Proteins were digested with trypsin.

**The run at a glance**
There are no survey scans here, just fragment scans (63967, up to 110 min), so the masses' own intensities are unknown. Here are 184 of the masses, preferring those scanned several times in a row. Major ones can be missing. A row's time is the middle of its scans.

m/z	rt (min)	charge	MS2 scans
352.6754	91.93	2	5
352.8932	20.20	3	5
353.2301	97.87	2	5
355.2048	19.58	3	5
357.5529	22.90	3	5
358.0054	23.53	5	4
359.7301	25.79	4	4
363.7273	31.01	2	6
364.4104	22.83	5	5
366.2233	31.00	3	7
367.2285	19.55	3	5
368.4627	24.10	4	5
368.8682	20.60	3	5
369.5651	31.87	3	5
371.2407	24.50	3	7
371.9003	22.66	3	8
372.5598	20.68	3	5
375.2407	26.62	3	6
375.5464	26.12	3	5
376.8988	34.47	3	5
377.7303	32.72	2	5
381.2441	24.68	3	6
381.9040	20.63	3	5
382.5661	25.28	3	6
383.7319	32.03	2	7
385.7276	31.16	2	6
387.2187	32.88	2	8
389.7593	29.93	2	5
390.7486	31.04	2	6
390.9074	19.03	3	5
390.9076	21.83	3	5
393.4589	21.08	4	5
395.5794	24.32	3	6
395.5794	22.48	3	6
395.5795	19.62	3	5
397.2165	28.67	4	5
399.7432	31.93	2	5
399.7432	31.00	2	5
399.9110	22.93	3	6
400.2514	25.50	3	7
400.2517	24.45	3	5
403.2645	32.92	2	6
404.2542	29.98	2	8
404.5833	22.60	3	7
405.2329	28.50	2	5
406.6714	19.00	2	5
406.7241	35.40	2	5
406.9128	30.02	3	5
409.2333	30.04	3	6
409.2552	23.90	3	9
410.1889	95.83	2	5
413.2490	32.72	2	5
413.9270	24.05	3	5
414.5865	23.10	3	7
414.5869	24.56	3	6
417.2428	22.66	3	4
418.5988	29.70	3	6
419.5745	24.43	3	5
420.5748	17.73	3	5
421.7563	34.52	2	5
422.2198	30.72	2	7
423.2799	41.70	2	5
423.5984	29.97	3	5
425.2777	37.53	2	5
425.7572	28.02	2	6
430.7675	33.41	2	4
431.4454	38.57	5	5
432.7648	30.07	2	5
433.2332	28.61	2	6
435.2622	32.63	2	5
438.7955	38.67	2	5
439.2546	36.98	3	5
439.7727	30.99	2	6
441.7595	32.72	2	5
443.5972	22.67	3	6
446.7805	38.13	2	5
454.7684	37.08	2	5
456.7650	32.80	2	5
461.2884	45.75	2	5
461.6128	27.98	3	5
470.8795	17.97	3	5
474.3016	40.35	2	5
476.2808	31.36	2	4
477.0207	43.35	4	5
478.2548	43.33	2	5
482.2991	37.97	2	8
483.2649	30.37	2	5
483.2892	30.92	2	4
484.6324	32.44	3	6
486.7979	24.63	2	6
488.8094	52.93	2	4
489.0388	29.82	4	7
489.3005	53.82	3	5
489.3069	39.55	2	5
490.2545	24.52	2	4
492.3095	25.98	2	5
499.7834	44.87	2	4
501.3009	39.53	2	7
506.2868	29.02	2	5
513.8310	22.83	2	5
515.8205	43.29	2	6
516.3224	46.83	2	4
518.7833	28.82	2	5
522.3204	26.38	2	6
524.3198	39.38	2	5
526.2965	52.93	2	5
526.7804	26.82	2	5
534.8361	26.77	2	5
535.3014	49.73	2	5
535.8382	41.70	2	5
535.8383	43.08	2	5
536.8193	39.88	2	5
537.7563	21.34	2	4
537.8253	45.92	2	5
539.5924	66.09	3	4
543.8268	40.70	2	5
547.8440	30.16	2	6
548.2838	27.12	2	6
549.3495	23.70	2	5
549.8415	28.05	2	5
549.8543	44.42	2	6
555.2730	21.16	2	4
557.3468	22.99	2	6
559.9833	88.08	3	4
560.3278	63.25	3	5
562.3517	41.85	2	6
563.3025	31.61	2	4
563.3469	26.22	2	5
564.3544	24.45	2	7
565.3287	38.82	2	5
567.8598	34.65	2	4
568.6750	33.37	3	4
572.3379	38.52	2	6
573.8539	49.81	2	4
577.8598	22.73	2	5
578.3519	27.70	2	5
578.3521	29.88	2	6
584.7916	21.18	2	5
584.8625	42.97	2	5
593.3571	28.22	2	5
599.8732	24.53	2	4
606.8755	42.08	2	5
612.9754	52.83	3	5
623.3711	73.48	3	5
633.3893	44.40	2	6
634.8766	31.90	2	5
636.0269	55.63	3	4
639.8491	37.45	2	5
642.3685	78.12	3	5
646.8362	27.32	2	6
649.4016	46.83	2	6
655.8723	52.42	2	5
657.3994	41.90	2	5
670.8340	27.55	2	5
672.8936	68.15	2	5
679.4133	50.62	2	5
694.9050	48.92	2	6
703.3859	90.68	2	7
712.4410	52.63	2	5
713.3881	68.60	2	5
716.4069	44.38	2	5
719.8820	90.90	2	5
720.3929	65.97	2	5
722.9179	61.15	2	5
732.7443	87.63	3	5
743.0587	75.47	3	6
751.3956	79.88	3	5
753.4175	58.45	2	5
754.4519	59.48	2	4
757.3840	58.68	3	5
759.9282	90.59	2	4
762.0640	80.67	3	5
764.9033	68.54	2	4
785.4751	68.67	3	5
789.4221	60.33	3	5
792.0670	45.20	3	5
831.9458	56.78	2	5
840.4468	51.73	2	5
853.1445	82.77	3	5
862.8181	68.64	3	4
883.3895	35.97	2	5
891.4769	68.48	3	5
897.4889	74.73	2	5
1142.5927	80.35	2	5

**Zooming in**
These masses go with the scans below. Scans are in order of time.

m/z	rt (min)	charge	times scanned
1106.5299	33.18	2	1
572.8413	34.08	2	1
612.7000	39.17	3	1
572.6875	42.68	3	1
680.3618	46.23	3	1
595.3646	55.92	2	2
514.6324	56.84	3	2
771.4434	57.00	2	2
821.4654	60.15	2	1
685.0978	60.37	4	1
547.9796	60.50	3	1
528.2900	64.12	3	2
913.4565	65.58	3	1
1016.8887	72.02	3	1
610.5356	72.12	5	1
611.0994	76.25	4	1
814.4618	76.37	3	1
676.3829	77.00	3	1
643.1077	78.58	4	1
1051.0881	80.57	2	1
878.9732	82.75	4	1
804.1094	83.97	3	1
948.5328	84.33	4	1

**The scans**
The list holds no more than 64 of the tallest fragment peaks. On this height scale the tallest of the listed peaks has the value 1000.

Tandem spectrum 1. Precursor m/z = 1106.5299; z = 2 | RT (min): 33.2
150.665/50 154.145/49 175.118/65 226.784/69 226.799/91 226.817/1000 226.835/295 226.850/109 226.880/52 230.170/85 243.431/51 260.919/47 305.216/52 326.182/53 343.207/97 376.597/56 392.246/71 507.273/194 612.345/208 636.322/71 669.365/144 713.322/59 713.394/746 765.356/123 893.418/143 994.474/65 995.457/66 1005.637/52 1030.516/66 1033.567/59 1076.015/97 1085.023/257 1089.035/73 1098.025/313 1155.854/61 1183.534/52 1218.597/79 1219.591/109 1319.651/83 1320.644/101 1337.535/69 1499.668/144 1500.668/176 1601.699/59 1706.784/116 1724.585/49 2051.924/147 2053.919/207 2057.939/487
Interpreted peaks:
y1: 175.118
y3: 343.207
y6: 612.345
y7: 713.394
y10: 1030.516
y12: 1218.597
y13: 1319.651
b1: 392.246
b2: 507.273
b3: 636.322
b4: 765.356
b5: 893.418
b6: 994.474
b11: 1499.668
y3-17: 326.182
p-17^2: 1098.025
whole tag: 305.216
y12 M+1: 1219.591
y13 M+1: 1320.644
b11 M+1: 1500.668
Candidate: [+304.2071]-SDEEQTSTTTDTPATPAR
Confidence in the match: very high, 99%
Could also be: n/a

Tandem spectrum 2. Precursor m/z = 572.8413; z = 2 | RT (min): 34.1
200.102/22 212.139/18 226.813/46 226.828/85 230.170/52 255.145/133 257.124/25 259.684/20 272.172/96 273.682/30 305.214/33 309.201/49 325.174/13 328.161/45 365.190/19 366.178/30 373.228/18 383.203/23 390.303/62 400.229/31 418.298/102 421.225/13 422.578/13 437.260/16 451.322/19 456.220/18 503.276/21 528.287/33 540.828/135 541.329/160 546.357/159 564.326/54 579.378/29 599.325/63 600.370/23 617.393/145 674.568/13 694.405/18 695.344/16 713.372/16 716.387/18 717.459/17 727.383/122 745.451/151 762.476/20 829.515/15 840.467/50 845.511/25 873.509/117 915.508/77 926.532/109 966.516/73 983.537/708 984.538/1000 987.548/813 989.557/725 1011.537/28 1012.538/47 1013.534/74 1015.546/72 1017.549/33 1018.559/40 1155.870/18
Interpreted peaks:
y2: 272.172
y3: 400.229
y4: 528.287
y5: 599.325
y6: 727.383
b1: 418.298
b2: 546.357
b3: 617.393
b4: 745.451
b5: 873.509
y2-17: 255.145
y3-17: 383.203
b3-17: 600.370
a1: 390.303
a4: 717.459
a5: 845.511
p-17^2: 564.326
internal QAQ: 328.161
internal QAQQ: 456.220
whole tag: 305.214
Candidate: [+304.2071]-LQAQQPR
Confidence in the match: very high, 99%
Could also be: n/a

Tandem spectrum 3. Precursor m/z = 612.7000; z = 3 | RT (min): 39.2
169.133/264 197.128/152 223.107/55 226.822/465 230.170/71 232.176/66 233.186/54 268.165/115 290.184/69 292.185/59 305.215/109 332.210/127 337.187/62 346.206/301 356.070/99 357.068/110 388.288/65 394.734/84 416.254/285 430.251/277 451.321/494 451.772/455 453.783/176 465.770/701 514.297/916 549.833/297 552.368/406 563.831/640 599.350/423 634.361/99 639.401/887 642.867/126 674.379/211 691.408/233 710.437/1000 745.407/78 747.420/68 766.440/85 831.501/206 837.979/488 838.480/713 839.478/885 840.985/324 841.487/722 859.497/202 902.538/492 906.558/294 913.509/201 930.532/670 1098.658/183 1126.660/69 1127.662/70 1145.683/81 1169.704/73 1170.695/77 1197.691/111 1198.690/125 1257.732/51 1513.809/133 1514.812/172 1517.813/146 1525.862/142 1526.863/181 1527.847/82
Interpreted peaks:
y1: 451.321
y2: 552.368
y3: 639.401
y4: 710.437
y6: 906.558
y6^2: 453.783
y9: 1145.683
b3: 691.408
b3^2: 346.206
b4^2: 394.734
b5: 859.497
b5^2: 430.251
b6: 930.532
b6^2: 465.770
b7^2: 514.297
b8: 1126.660
b8^2: 563.831
b9: 1197.691
b9^2: 599.350
b10^2: 642.867
b3-17: 674.379
b5-18: 841.487
b6-17: 913.509
a5: 831.501
a6: 902.538
a8: 1098.658
a9: 1169.704
internal PV-28: 169.133
internal PV: 197.128
internal APV: 268.165
internal PAAP: 337.187
whole tag: 305.215
b8 M+1: 1127.662
b9 M+1: 1198.690
Candidate: [+304.2071]-RTEPAAPVASTK[+304.2071]
Confidence in the match: very high, 99%
Could also be: n/a

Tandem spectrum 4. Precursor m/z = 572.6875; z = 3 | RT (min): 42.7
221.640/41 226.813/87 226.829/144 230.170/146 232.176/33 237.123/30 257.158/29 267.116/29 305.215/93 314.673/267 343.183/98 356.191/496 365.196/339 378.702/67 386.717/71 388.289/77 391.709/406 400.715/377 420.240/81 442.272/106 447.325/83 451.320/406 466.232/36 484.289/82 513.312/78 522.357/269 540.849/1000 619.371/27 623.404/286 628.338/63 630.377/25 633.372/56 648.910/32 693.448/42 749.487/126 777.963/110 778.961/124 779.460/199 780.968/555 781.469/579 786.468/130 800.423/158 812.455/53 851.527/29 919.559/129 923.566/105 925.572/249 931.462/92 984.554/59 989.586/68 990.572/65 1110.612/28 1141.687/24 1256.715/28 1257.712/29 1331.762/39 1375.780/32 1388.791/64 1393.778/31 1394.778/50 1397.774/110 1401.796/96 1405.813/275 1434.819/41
Interpreted peaks:
y1: 451.320
y4: 749.487
y6^2: 648.910
b1: 420.240
b3^2: 484.289
b6^2: 633.372
whole tag: 305.215
Candidate: [+304.2071]-DK[+304.2071]DGQLK[+304.2071]
Confidence in the match: moderate, 80%
Could also be: n/a
Likely co-fragmented peptide: [+304.2071]-HADTAMYTAK[+304.2071], charge 3, m/z 572.98; its peaks: b2 513.312, y2 522.357, y3 623.404, b3 628.338, y4 786.468, b5 800.423, b6 931.462

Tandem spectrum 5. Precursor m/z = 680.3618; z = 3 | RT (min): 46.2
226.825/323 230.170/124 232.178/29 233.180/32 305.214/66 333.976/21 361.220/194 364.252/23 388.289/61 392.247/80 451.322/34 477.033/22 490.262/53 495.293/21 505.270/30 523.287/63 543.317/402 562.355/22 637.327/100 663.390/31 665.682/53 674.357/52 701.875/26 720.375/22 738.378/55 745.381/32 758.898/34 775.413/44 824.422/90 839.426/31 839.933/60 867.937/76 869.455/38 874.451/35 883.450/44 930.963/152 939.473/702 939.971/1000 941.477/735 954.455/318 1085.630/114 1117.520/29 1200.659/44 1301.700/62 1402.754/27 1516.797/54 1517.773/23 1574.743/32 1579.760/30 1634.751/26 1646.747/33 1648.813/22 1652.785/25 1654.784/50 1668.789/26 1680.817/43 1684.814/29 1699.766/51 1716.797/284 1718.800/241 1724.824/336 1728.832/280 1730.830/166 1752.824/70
Interpreted peaks:
y3: 361.220
y4: 490.262
y6: 1085.630
y6^2: 543.317
y7: 1200.659
y8: 1301.700
y9: 1402.754
y9^2: 701.875
y10: 1516.797
y10^2: 758.898
y11^2: 824.422
b1: 392.247
b2: 523.287
b3: 637.327
b4: 738.378
b5: 839.426
b6: 954.455
b7: 1117.520
b8^2: 775.413
b9^2: 839.933
b10^2: 883.450
b4-18: 720.375
b10-18^2: 874.451
a1: 364.252
a2: 495.293
p-18^3: 674.357
whole tag: 305.214
Candidate: [+304.2071]-SMNTTDYK[+304.2071]ESVR
Confidence in the match: very high, 99%
Could also be: n/a

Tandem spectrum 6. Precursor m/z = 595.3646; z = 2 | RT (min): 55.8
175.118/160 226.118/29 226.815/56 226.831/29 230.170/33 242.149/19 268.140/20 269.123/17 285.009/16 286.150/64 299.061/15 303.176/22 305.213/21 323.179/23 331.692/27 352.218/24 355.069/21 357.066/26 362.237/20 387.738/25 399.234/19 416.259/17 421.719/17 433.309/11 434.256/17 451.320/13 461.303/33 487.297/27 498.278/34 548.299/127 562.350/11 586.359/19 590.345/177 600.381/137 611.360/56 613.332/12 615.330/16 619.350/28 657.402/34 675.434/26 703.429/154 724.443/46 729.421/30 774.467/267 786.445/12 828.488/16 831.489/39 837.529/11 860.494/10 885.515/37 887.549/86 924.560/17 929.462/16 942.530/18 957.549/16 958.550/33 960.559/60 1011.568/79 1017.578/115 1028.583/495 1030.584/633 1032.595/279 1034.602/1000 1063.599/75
Interpreted peaks:
y1: 175.118
y2: 303.176
y3: 416.259
y4: 487.297
y5: 600.381
y6: 729.421
y7: 828.488
b1: 362.237
b2: 461.303
b3: 590.345
b4: 703.429
b5: 774.467
b6: 887.549
y2-17: 286.150
y3-17: 399.234
a2: 433.309
a3: 562.350
a4: 675.434
p-18^2: 586.359
whole tag: 305.213
Candidate: [+304.2071]-GVELAIQR
Confidence in the match: very high, 99%
Could also be: n/a

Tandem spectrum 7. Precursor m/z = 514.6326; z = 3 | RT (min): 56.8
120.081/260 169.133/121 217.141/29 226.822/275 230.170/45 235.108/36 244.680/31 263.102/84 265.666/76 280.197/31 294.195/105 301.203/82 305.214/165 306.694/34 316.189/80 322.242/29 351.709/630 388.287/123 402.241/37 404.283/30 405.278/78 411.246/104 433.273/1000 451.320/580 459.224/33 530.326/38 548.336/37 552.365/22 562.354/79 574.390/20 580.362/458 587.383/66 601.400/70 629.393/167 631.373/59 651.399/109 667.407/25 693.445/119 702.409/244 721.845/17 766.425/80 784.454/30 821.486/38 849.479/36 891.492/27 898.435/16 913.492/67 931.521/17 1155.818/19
Interpreted peaks:
y1: 451.320
y2: 580.362
y3: 651.399
y4: 766.425
y5: 913.492
b1: 433.273
b2: 530.326
b3: 629.393
b5: 891.492
y2-18: 562.354
a1: 405.278
a3: 601.400
internal FD-28: 235.108
internal FD: 263.102
internal PVFD: 459.224
immonium F: 120.081
whole tag: 305.214
Candidate: [+304.2071]-QPVFDAEK[+304.2071]
Confidence in the match: very high, 99%
Could also be: n/a

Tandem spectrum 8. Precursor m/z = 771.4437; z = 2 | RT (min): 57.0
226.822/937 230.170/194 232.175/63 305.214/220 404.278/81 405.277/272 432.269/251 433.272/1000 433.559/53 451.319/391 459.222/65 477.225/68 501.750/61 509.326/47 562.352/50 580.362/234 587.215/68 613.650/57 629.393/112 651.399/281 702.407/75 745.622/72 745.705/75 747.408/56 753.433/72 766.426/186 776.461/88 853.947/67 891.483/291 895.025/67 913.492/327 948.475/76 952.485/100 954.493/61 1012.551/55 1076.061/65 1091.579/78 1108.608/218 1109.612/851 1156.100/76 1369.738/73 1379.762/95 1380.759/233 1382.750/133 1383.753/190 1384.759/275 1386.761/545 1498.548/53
The same neutral mass as scan 7, in a different charge state and at about the same time. The peaks in common include that scan's b1, b3, b5, y1, y2, y3, y4 and y5.
Interpreted peaks:
y1: 451.319
y2: 580.362
y3: 651.399
y4: 766.426
y5: 913.492
y6: 1012.551
y7: 1109.612
b1: 433.272
b3: 629.393
b4: 776.461
b5: 891.483
y2-18: 562.352
a1: 405.277
internal PVFD: 459.222
whole tag: 305.214
Candidate: [+304.2071]-QPVFDAEK[+304.2071]
Confidence in the match: very high, 99%
Could also be: n/a

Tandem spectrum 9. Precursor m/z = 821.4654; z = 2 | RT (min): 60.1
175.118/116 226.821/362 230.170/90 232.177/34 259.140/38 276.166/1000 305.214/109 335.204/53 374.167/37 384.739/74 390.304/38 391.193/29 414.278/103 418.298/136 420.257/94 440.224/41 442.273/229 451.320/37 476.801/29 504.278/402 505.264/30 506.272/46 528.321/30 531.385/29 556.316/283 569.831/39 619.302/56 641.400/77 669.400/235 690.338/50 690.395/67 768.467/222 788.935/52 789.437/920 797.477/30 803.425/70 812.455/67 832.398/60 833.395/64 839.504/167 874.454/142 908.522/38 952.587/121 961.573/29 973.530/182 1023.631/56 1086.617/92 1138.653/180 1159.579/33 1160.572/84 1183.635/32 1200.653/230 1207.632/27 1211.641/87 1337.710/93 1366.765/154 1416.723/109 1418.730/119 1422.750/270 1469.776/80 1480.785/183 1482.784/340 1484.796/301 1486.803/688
Interpreted peaks:
y1: 175.118
y2: 276.166
y3: 391.193
y4: 504.278
y5: 619.302
y6: 690.338
y7: 803.425
y8: 874.454
y9: 973.530
y10: 1086.617
y11: 1200.653
b1: 442.273
b2: 556.316
b3: 669.400
b4: 768.467
b5: 839.504
b6: 952.587
b6^2: 476.801
b7: 1023.631
b8: 1138.653
b8^2: 569.831
b10: 1366.765
y2-17: 259.140
y3-17: 374.167
y11-17: 1183.635
a1: 414.278
a2: 528.321
a3: 641.400
p-18^2: 812.455
whole tag: 305.214
Candidate: [+304.2071]-HNIVAIADIDTR
Confidence in the match: very high, 99%
Could also be: n/a

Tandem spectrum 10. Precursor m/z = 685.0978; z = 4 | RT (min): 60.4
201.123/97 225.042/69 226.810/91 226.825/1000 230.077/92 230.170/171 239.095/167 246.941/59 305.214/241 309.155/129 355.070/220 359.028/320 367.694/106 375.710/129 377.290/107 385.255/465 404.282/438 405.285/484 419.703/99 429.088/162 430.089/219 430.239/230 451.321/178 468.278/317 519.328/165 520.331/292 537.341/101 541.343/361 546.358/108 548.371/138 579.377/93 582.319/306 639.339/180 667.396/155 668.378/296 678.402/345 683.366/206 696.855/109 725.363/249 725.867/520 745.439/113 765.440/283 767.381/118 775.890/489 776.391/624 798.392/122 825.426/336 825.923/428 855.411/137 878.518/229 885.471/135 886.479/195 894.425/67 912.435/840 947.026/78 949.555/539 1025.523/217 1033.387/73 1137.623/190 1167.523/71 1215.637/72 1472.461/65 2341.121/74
Interpreted peaks:
y3: 385.255
y5: 541.343
y6: 678.402
y7: 765.440
y8: 878.518
y9: 949.555
y11: 1137.623
b1: 468.278
b2: 582.319
b3: 683.366
b6-17: 894.425
internal GDG: 230.077
whole tag: 305.214
Candidate: [+304.2071]-YNTNGGIVTGDGM[+15.9949]GMALSHGVPLR
Confidence in the match: high, 85%
Could also be: n/a

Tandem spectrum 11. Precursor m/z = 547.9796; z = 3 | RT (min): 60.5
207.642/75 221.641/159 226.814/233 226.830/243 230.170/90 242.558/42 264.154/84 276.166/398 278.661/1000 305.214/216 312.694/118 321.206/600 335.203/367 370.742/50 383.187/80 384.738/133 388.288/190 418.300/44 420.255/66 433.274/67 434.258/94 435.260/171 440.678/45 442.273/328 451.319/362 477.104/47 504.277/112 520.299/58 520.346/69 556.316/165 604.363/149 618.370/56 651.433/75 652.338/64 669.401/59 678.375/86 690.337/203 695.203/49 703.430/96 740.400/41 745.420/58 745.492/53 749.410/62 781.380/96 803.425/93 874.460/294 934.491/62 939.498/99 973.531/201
The same neutral mass as scan 9, in a different charge state and at about the same time. Recurring here: scan 9's b2, b3, y2, y4, y6, y7, y8 and y9.
Interpreted peaks:
y2: 276.166
y4: 504.277
y6: 690.337
y7: 803.425
y8: 874.460
y9: 973.531
b1: 442.273
b1^2: 221.641
b2: 556.316
b2^2: 278.661
b3: 669.401
b3^2: 335.203
b4^2: 384.738
b5^2: 420.255
whole tag: 305.214
Candidate: [+304.2071]-HNIVAIADIDTR
Confidence in the match: very high, 99%
Could also be: n/a

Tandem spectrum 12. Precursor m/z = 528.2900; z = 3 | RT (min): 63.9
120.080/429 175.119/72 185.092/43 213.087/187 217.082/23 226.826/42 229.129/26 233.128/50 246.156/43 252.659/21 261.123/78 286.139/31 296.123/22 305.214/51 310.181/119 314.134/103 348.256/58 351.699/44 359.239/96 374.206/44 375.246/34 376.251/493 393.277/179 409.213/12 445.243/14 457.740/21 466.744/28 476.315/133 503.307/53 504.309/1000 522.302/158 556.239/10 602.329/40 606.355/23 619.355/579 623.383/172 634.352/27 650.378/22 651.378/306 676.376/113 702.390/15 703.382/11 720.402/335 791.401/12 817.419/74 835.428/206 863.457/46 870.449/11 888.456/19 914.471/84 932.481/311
Interpreted peaks:
y1: 175.119
y2: 246.156
y3: 359.239
y4: 522.302
y5: 619.355
y5^2: 310.181
y6: 720.402
y7: 835.428
y8: 932.481
y8^2: 466.744
b1: 376.251
b2: 504.309
b3: 651.378
b5: 863.457
y2-17: 229.129
y5-17: 602.329
y6-18: 702.390
y6-17: 703.382
y6-18^2: 351.699
y7-18: 817.419
y7-18^2: 409.213
y8-18: 914.471
y8-18^2: 457.740
b3-17: 634.352
a1: 348.256
a2: 476.315
a3: 623.383
internal PD-28: 185.092
internal PD: 213.087
internal DT: 217.082
internal PY-28: 233.128
internal PY: 261.123
internal PDT-18: 296.123
internal PDT: 314.134
internal PYI: 374.206
internal PYIA: 445.243
immonium F: 120.080
whole tag: 305.214
Candidate: [+304.2071]-AQFPDTPYIAR
Confidence in the match: very high, 99%
Could also be: n/a

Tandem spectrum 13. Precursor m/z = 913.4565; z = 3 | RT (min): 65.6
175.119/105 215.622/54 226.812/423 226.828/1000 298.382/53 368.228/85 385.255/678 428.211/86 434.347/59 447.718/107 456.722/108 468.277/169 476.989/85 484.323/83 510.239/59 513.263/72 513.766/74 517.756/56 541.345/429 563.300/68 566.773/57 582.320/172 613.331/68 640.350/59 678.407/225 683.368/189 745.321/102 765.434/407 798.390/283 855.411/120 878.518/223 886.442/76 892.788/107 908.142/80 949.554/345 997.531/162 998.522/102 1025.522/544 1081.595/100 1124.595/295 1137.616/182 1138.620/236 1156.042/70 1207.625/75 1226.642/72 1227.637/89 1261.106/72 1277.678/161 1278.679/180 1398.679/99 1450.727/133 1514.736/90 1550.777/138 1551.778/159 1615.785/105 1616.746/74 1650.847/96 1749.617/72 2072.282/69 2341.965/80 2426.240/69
Relative to scan 10, the neutral mass is about 0.99 Da heavier. The peaks in common include that scan's b3, y3, y5, y6, y7, y8, y9 and y11.
Interpreted peaks:
y1: 175.119
y3: 385.255
y4: 484.323
y5: 541.345
y6: 678.407
y7: 765.434
y8: 878.518
y9: 949.554
y11: 1137.616
b1: 468.277
b2: 582.320
b3: 683.368
b4: 798.390
b5: 855.411
b7: 1025.522
b8: 1124.595
y3-17: 368.228
y13-64: 1277.678
y16-64: 1550.777
b9-18: 1207.625
a7: 997.531
y11 M+1: 1138.620
y13-64 M+1: 1278.679
y16-64 M+1: 1551.778
Candidate: [+304.2071]-YNTN[+0.9840]GGIVTGDGM[+15.9949]GMALSHGVPLR
Confidence in the match: very high, 98%
Could also be: n/a

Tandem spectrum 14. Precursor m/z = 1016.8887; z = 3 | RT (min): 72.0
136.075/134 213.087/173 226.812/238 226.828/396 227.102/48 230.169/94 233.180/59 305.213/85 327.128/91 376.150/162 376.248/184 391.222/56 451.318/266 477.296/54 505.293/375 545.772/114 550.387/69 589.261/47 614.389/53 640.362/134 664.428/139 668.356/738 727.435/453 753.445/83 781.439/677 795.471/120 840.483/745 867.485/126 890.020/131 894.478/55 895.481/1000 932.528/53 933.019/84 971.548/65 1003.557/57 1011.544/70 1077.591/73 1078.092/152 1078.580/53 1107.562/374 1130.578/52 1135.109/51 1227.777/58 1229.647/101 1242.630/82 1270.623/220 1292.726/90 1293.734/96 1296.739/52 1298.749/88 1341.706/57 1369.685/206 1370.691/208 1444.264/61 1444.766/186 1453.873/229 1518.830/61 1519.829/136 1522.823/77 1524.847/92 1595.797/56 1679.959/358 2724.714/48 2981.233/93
Interpreted peaks:
y1: 451.318
y2: 550.387
y3: 664.428
y4: 795.471
y5: 1227.777
y5^2: 614.389
y7: 1453.873
y7^2: 727.435
y9: 1679.959
y9^2: 840.483
y10^2: 890.020
y11^2: 971.548
y13^2: 1077.591
b1: 376.248
b2: 505.293
b3: 668.356
b4: 781.439
b5: 895.481
b7: 1107.562
b8: 1270.623
b9: 1369.685
b11: 1595.797
a2: 477.296
a3: 640.362
a4: 753.445
a5: 867.485
a8: 1242.630
internal PD: 213.087
internal PE: 227.102
internal NPD: 327.128
internal PDY: 376.150
internal PEK[+304.2071]MNV: 1003.557
immonium Y: 136.075
whole tag: 305.213
y13^2 M+1: 1078.092
b9 M+1: 1370.691
Candidate: [+304.2071]-AEYINPDYVPEPEK[+304.2071]MNVK[+304.2071]
Confidence in the match: very high, 99%
Could also be: n/a

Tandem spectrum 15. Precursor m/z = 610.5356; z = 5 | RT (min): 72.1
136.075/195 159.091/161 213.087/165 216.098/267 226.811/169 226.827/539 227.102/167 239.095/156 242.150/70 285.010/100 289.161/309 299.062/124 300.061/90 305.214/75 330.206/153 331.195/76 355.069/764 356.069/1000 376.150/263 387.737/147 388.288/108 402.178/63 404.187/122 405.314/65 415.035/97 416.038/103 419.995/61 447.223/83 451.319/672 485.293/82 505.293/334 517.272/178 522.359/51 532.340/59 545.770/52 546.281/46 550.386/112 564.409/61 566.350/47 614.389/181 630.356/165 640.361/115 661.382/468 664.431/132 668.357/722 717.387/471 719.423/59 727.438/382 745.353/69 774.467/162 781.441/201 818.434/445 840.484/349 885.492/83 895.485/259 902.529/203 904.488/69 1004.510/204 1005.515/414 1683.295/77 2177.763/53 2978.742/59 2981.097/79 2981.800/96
Same neutral mass as scan 14, at another charge and at about the same time. The peaks in common include scan 14's b4, b5, y1, y2, y3, y5^2, y7^2 and y9^2.
Interpreted peaks:
y1: 451.319
y2: 550.386
y3: 664.431
y5^2: 614.389
y7^2: 727.438
y7^3: 485.293
y9^2: 840.484
b2: 505.293
b3: 668.357
b4: 781.441
b5: 895.485
a3: 640.361
internal PDY: 376.150
internal PEK[+304.2071]MN: 904.488
immonium Y: 136.075
whole tag: 305.214
Candidate: [+304.2071]-AEYINPDYVPEPEK[+304.2071]MNVK[+304.2071]
Confidence in the match: very high, 99%
Could also be: n/a

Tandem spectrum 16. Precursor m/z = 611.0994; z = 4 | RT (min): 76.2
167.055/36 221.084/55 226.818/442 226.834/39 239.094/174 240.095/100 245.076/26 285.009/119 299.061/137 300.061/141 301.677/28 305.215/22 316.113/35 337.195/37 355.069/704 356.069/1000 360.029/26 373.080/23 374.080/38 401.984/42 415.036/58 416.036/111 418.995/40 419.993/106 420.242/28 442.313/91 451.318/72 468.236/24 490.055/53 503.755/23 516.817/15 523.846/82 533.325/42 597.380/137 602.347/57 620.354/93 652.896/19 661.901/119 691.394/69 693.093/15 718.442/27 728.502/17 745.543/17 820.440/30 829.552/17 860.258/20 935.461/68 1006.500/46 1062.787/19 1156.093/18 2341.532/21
Interpreted peaks:
y1: 451.318
y2^2: 442.313
y3^2: 523.846
y4^2: 597.380
y5^2: 661.901
y6^2: 718.442
b1: 420.242
b2: 533.325
b3: 620.354
b4: 691.394
b5: 820.440
b6: 935.461
b7: 1006.500
y5-18^2: 652.896
b3-18: 602.347
internal AED: 316.113
whole tag: 305.215
Candidate: [+304.2071]-DISAEDALEFYK[+304.2071]K[+304.2071]
Confidence in the match: very high, 99%
Could also be: n/a

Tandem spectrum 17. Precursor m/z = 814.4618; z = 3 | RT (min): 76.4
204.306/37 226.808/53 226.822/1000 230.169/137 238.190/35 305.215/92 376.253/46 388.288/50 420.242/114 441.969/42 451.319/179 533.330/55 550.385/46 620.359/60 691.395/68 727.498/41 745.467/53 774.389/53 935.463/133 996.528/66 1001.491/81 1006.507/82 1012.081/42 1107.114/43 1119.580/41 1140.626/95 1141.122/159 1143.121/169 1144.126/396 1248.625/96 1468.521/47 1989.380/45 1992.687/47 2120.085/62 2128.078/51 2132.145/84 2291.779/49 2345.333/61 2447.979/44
Same neutral mass as scan 16, at another charge and at about the same time. Shared peaks include scan 16's b1, b2, b3, b4, b6, b7 and y1.
Interpreted peaks:
y1: 451.319
b1: 420.242
b2: 533.330
b3: 620.359
b4: 691.395
b6: 935.463
b7: 1006.507
b8: 1119.580
b9: 1248.625
whole tag: 305.215
Candidate: [+304.2071]-DISAEDALEFYK[+304.2071]K[+304.2071]
Confidence in the match: very high, 99%
Could also be: n/a

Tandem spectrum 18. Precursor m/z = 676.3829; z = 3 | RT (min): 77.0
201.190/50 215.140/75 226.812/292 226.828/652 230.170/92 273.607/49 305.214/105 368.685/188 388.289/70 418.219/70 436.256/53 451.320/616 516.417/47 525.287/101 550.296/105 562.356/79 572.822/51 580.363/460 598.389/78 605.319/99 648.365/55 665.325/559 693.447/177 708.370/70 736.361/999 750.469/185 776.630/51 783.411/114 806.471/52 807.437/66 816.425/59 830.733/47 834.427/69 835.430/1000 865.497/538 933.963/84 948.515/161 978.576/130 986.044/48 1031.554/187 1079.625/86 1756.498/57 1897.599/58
Interpreted peaks:
y1: 451.320
y2: 580.363
y3: 693.447
y4: 750.469
y5: 865.497
y6: 978.576
y7: 1079.625
b1: 436.256
b2: 550.296
b3: 665.325
b4: 736.361
b5: 835.430
b6: 948.515
y2-18: 562.356
b7-18: 1031.554
a4: 708.370
a5: 807.437
internal IT: 215.140
whole tag: 305.214
Candidate: [+304.2071]-MNDAVITLN[+0.9840]GLEK[+304.2071]
Confidence in the match: very high, 99%
Could also be: n/a

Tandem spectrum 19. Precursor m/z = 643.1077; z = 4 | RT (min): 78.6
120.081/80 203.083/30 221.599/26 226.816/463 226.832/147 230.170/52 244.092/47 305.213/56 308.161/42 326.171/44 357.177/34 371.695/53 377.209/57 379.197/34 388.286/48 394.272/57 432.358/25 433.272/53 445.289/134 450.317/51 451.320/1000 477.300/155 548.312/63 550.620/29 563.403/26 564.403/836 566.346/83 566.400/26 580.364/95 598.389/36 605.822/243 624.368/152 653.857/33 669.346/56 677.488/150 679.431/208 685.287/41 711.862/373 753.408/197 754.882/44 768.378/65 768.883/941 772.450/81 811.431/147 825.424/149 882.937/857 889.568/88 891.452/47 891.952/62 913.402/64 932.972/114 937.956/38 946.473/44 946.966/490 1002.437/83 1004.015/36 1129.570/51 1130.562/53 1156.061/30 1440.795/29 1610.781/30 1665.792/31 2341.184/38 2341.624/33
Interpreted peaks:
y1: 451.320
y2: 564.403
y3: 677.488
b2: 477.300
b3: 624.368
b4: 753.408
b7^2: 548.312
b8^2: 605.822
b10^2: 711.862
b11^2: 768.883
b12^2: 825.424
b13^2: 882.937
b14^2: 946.966
b14-18^2: 937.956
internal DQ: 244.092
internal LDQ: 357.177
immonium F: 120.081
whole tag: 305.213
Candidate: [+304.2071]-TAFEVSRDPDNLDQLLK[+304.2071]
Confidence in the match: very high, 99%
Could also be: n/a

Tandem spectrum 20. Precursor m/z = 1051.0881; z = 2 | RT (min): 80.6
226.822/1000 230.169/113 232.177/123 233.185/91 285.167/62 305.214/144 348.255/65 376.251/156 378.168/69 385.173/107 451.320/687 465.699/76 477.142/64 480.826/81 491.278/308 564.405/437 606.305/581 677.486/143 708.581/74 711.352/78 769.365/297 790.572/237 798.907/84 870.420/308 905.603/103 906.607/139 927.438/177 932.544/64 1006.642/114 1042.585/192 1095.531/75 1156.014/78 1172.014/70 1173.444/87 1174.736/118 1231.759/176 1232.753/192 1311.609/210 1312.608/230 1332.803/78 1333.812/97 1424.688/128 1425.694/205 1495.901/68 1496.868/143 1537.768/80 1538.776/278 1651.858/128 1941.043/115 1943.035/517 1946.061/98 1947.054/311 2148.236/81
Interpreted peaks:
y1: 451.320
y2: 564.405
y3: 677.486
y4: 790.572
y5: 905.603
y6: 1006.642
y8: 1174.736
y9: 1231.759
y10: 1332.803
b1: 376.251
b2: 491.278
b3: 606.305
b4: 769.365
b5: 870.420
b6: 927.438
b8: 1095.531
b10: 1311.609
b11: 1424.688
b12: 1537.768
a1: 348.255
p-17^2: 1042.585
internal PATD: 385.173
whole tag: 305.214
y9 M+1: 1232.753
b10 M+1: 1312.608
y10 M+1: 1333.812
b11 M+1: 1425.694
Candidate: [+304.2071]-ADDYTGPATDLLLK[+304.2071]
Confidence in the match: very high, 99%
Could also be: n/a

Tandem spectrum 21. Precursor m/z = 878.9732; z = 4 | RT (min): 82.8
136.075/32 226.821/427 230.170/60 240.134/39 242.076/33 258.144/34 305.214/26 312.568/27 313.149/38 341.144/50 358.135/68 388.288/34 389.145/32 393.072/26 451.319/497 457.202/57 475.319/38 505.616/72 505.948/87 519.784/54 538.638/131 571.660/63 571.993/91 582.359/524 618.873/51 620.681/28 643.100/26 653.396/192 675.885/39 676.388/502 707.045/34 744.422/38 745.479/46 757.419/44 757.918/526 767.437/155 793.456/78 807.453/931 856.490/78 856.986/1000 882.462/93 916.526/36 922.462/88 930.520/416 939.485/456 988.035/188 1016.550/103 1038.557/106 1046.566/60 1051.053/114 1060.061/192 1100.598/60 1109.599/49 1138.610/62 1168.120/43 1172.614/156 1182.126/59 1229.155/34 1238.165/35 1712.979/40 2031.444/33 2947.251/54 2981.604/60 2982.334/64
Interpreted peaks:
y1: 451.319
y2: 582.359
y3: 653.396
y4: 767.437
y5: 882.462
y6: 939.485
y7: 1038.557
y7^2: 519.784
b2: 475.319
b6^2: 618.873
b7^2: 676.388
b8^2: 757.918
b9^2: 807.453
b10: 1712.979
b10^2: 856.986
b11^2: 930.520
b12^2: 988.035
b13^2: 1016.550
b14^2: 1060.061
b15^2: 1109.599
b18^2: 1238.165
y6-17: 922.462
b14-18^2: 1051.053
b15-18^2: 1100.598
b17-18^2: 1172.614
b18-18^2: 1229.155
internal GSL-18: 240.134
internal GSL: 258.144
internal GDNA: 358.135
immonium Y: 136.075
whole tag: 305.214
Candidate: [+304.2071]-AVEEK[+304.2071]ADYVVFN[+0.9840]GSVGSLVGDNAMK[+304.2071]
Confidence in the match: very high, 98%
Could also be: n/a

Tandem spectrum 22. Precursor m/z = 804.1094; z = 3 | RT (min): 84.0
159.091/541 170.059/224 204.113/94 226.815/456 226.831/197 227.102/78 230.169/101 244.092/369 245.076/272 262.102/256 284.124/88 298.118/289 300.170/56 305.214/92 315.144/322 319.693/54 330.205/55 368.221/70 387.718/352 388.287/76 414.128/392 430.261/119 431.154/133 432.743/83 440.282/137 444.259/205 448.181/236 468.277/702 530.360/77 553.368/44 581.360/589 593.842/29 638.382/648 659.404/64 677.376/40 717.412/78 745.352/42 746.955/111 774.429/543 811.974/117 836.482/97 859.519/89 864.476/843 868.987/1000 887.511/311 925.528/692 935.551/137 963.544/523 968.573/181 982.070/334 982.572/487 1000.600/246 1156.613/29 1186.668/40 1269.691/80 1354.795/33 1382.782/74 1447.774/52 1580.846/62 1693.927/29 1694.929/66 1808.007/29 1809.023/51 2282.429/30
Interpreted peaks:
y2: 262.102
y3: 448.181
y9: 1447.774
b1: 468.277
b2: 581.360
b3: 638.382
b5: 864.476
b6: 963.544
b8^2: 746.955
b10^2: 868.987
b11^2: 925.528
b12^2: 982.070
y2-18: 244.092
y2-17: 245.076
y3-17: 431.154
a1: 440.282
a2: 553.368
a5: 836.482
a6: 935.551
internal PE: 227.102
internal GPE: 284.124
internal IW: 300.170
internal WQ: 315.144
internal PK[+304.2071]: 530.360
internal PK[+304.2071]E: 659.404
internal K[+304.2071]ED: 677.376
internal PK[+304.2071]ED: 774.429
internal PK[+304.2071]EDL: 887.511
internal PK[+304.2071]EDLI: 1000.600
immonium W: 159.091
whole tag: 305.214
b12^2 M+1: 982.572
Candidate: [+304.2071]-YIGPEVPK[+304.2071]EDLIWQD
Confidence in the match: very high, 98%
Could also be: n/a

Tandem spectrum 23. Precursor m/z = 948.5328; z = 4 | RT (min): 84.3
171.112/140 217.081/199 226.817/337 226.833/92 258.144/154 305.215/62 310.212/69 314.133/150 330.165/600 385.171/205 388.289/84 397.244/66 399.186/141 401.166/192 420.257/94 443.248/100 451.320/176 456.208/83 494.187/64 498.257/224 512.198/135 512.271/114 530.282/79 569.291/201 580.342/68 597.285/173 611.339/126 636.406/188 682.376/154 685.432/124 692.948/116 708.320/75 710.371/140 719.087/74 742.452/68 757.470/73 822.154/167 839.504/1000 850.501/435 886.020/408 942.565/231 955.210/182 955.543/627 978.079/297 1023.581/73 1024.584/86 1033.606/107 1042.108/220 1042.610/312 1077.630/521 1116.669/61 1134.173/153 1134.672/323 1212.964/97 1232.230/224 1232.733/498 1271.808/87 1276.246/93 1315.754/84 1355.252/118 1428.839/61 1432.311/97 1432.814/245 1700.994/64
Interpreted peaks:
y1: 451.320
y3: 685.432
y4: 742.452
y5: 839.504
y5^2: 420.257
y6: 1271.808
y6^2: 636.406
y7^2: 692.948
y8^2: 757.470
y10^2: 850.501
y11^2: 886.020
y12^2: 942.565
y13^2: 978.079
y14^2: 1042.108
y15^2: 1077.630
y16^2: 1134.173
y18^2: 1232.230
y22^2: 1432.311
y22^3: 955.210
b2: 217.081
b3: 330.165
b4: 443.248
b5: 530.282
y14-17^2: 1033.606
b5-18: 512.271
b6-18: 611.339
b7-18: 682.376
internal VA: 171.112
internal SVA: 258.144
internal PVI: 310.212
internal PTD: 314.133
internal SPVI: 397.244
internal DSPV: 399.186
internal PTDS: 401.166
internal PVIAQA: 580.342
internal PTDSPV: 597.285
whole tag: 305.215
y14^2 M+1: 1042.610
y16^2 M+1: 1134.672
y18^2 M+1: 1232.733
y22^2 M+1: 1432.814
Candidate: TDLISVAVEPTDSPVIAQALAGEEIK[+304.2071]PGPHK[+304.2071]
Confidence in the match: very high, 99%
Could also be: n/a

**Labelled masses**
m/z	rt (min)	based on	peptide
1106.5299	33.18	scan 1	[+304.2071]-SDEEQTSTTTDTPATPAR
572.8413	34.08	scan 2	[+304.2071]-LQAQQPR
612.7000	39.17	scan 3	[+304.2071]-RTEPAAPVASTK[+304.2071]
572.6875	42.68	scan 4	[+304.2071]-DK[+304.2071]DGQLK[+304.2071] (uncertain)
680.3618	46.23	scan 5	[+304.2071]-SMNTTDYK[+304.2071]ESVR
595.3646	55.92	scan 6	[+304.2071]-GVELAIQR
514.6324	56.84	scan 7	[+304.2071]-QPVFDAEK[+304.2071]
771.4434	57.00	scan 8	[+304.2071]-QPVFDAEK[+304.2071]
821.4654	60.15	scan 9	[+304.2071]-HNIVAIADIDTR
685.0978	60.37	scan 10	[+304.2071]-YNTNGGIVTGDGM[+15.9949]GMALSHGVPLR
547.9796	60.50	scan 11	[+304.2071]-HNIVAIADIDTR
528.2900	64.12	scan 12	[+304.2071]-AQFPDTPYIAR
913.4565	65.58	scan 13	[+304.2071]-YNTN[+0.9840]GGIVTGDGM[+15.9949]GMALSHGVPLR
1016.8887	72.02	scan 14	[+304.2071]-AEYINPDYVPEPEK[+304.2071]MNVK[+304.2071]
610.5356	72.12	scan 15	[+304.2071]-AEYINPDYVPEPEK[+304.2071]MNVK[+304.2071]
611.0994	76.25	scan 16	[+304.2071]-DISAEDALEFYK[+304.2071]K[+304.2071]
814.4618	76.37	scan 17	[+304.2071]-DISAEDALEFYK[+304.2071]K[+304.2071]
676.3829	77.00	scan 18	[+304.2071]-MNDAVITLN[+0.9840]GLEK[+304.2071]
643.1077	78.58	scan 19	[+304.2071]-TAFEVSRDPDNLDQLLK[+304.2071]
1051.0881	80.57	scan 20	[+304.2071]-ADDYTGPATDLLLK[+304.2071]
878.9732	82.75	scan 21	[+304.2071]-AVEEK[+304.2071]ADYVVFN[+0.9840]GSVGSLVGDNAMK[+304.2071]
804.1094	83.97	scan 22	[+304.2071]-YIGPEVPK[+304.2071]EDLIWQD
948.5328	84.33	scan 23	TDLISVAVEPTDSPVIAQALAGEEIK[+304.2071]PGPHK[+304.2071]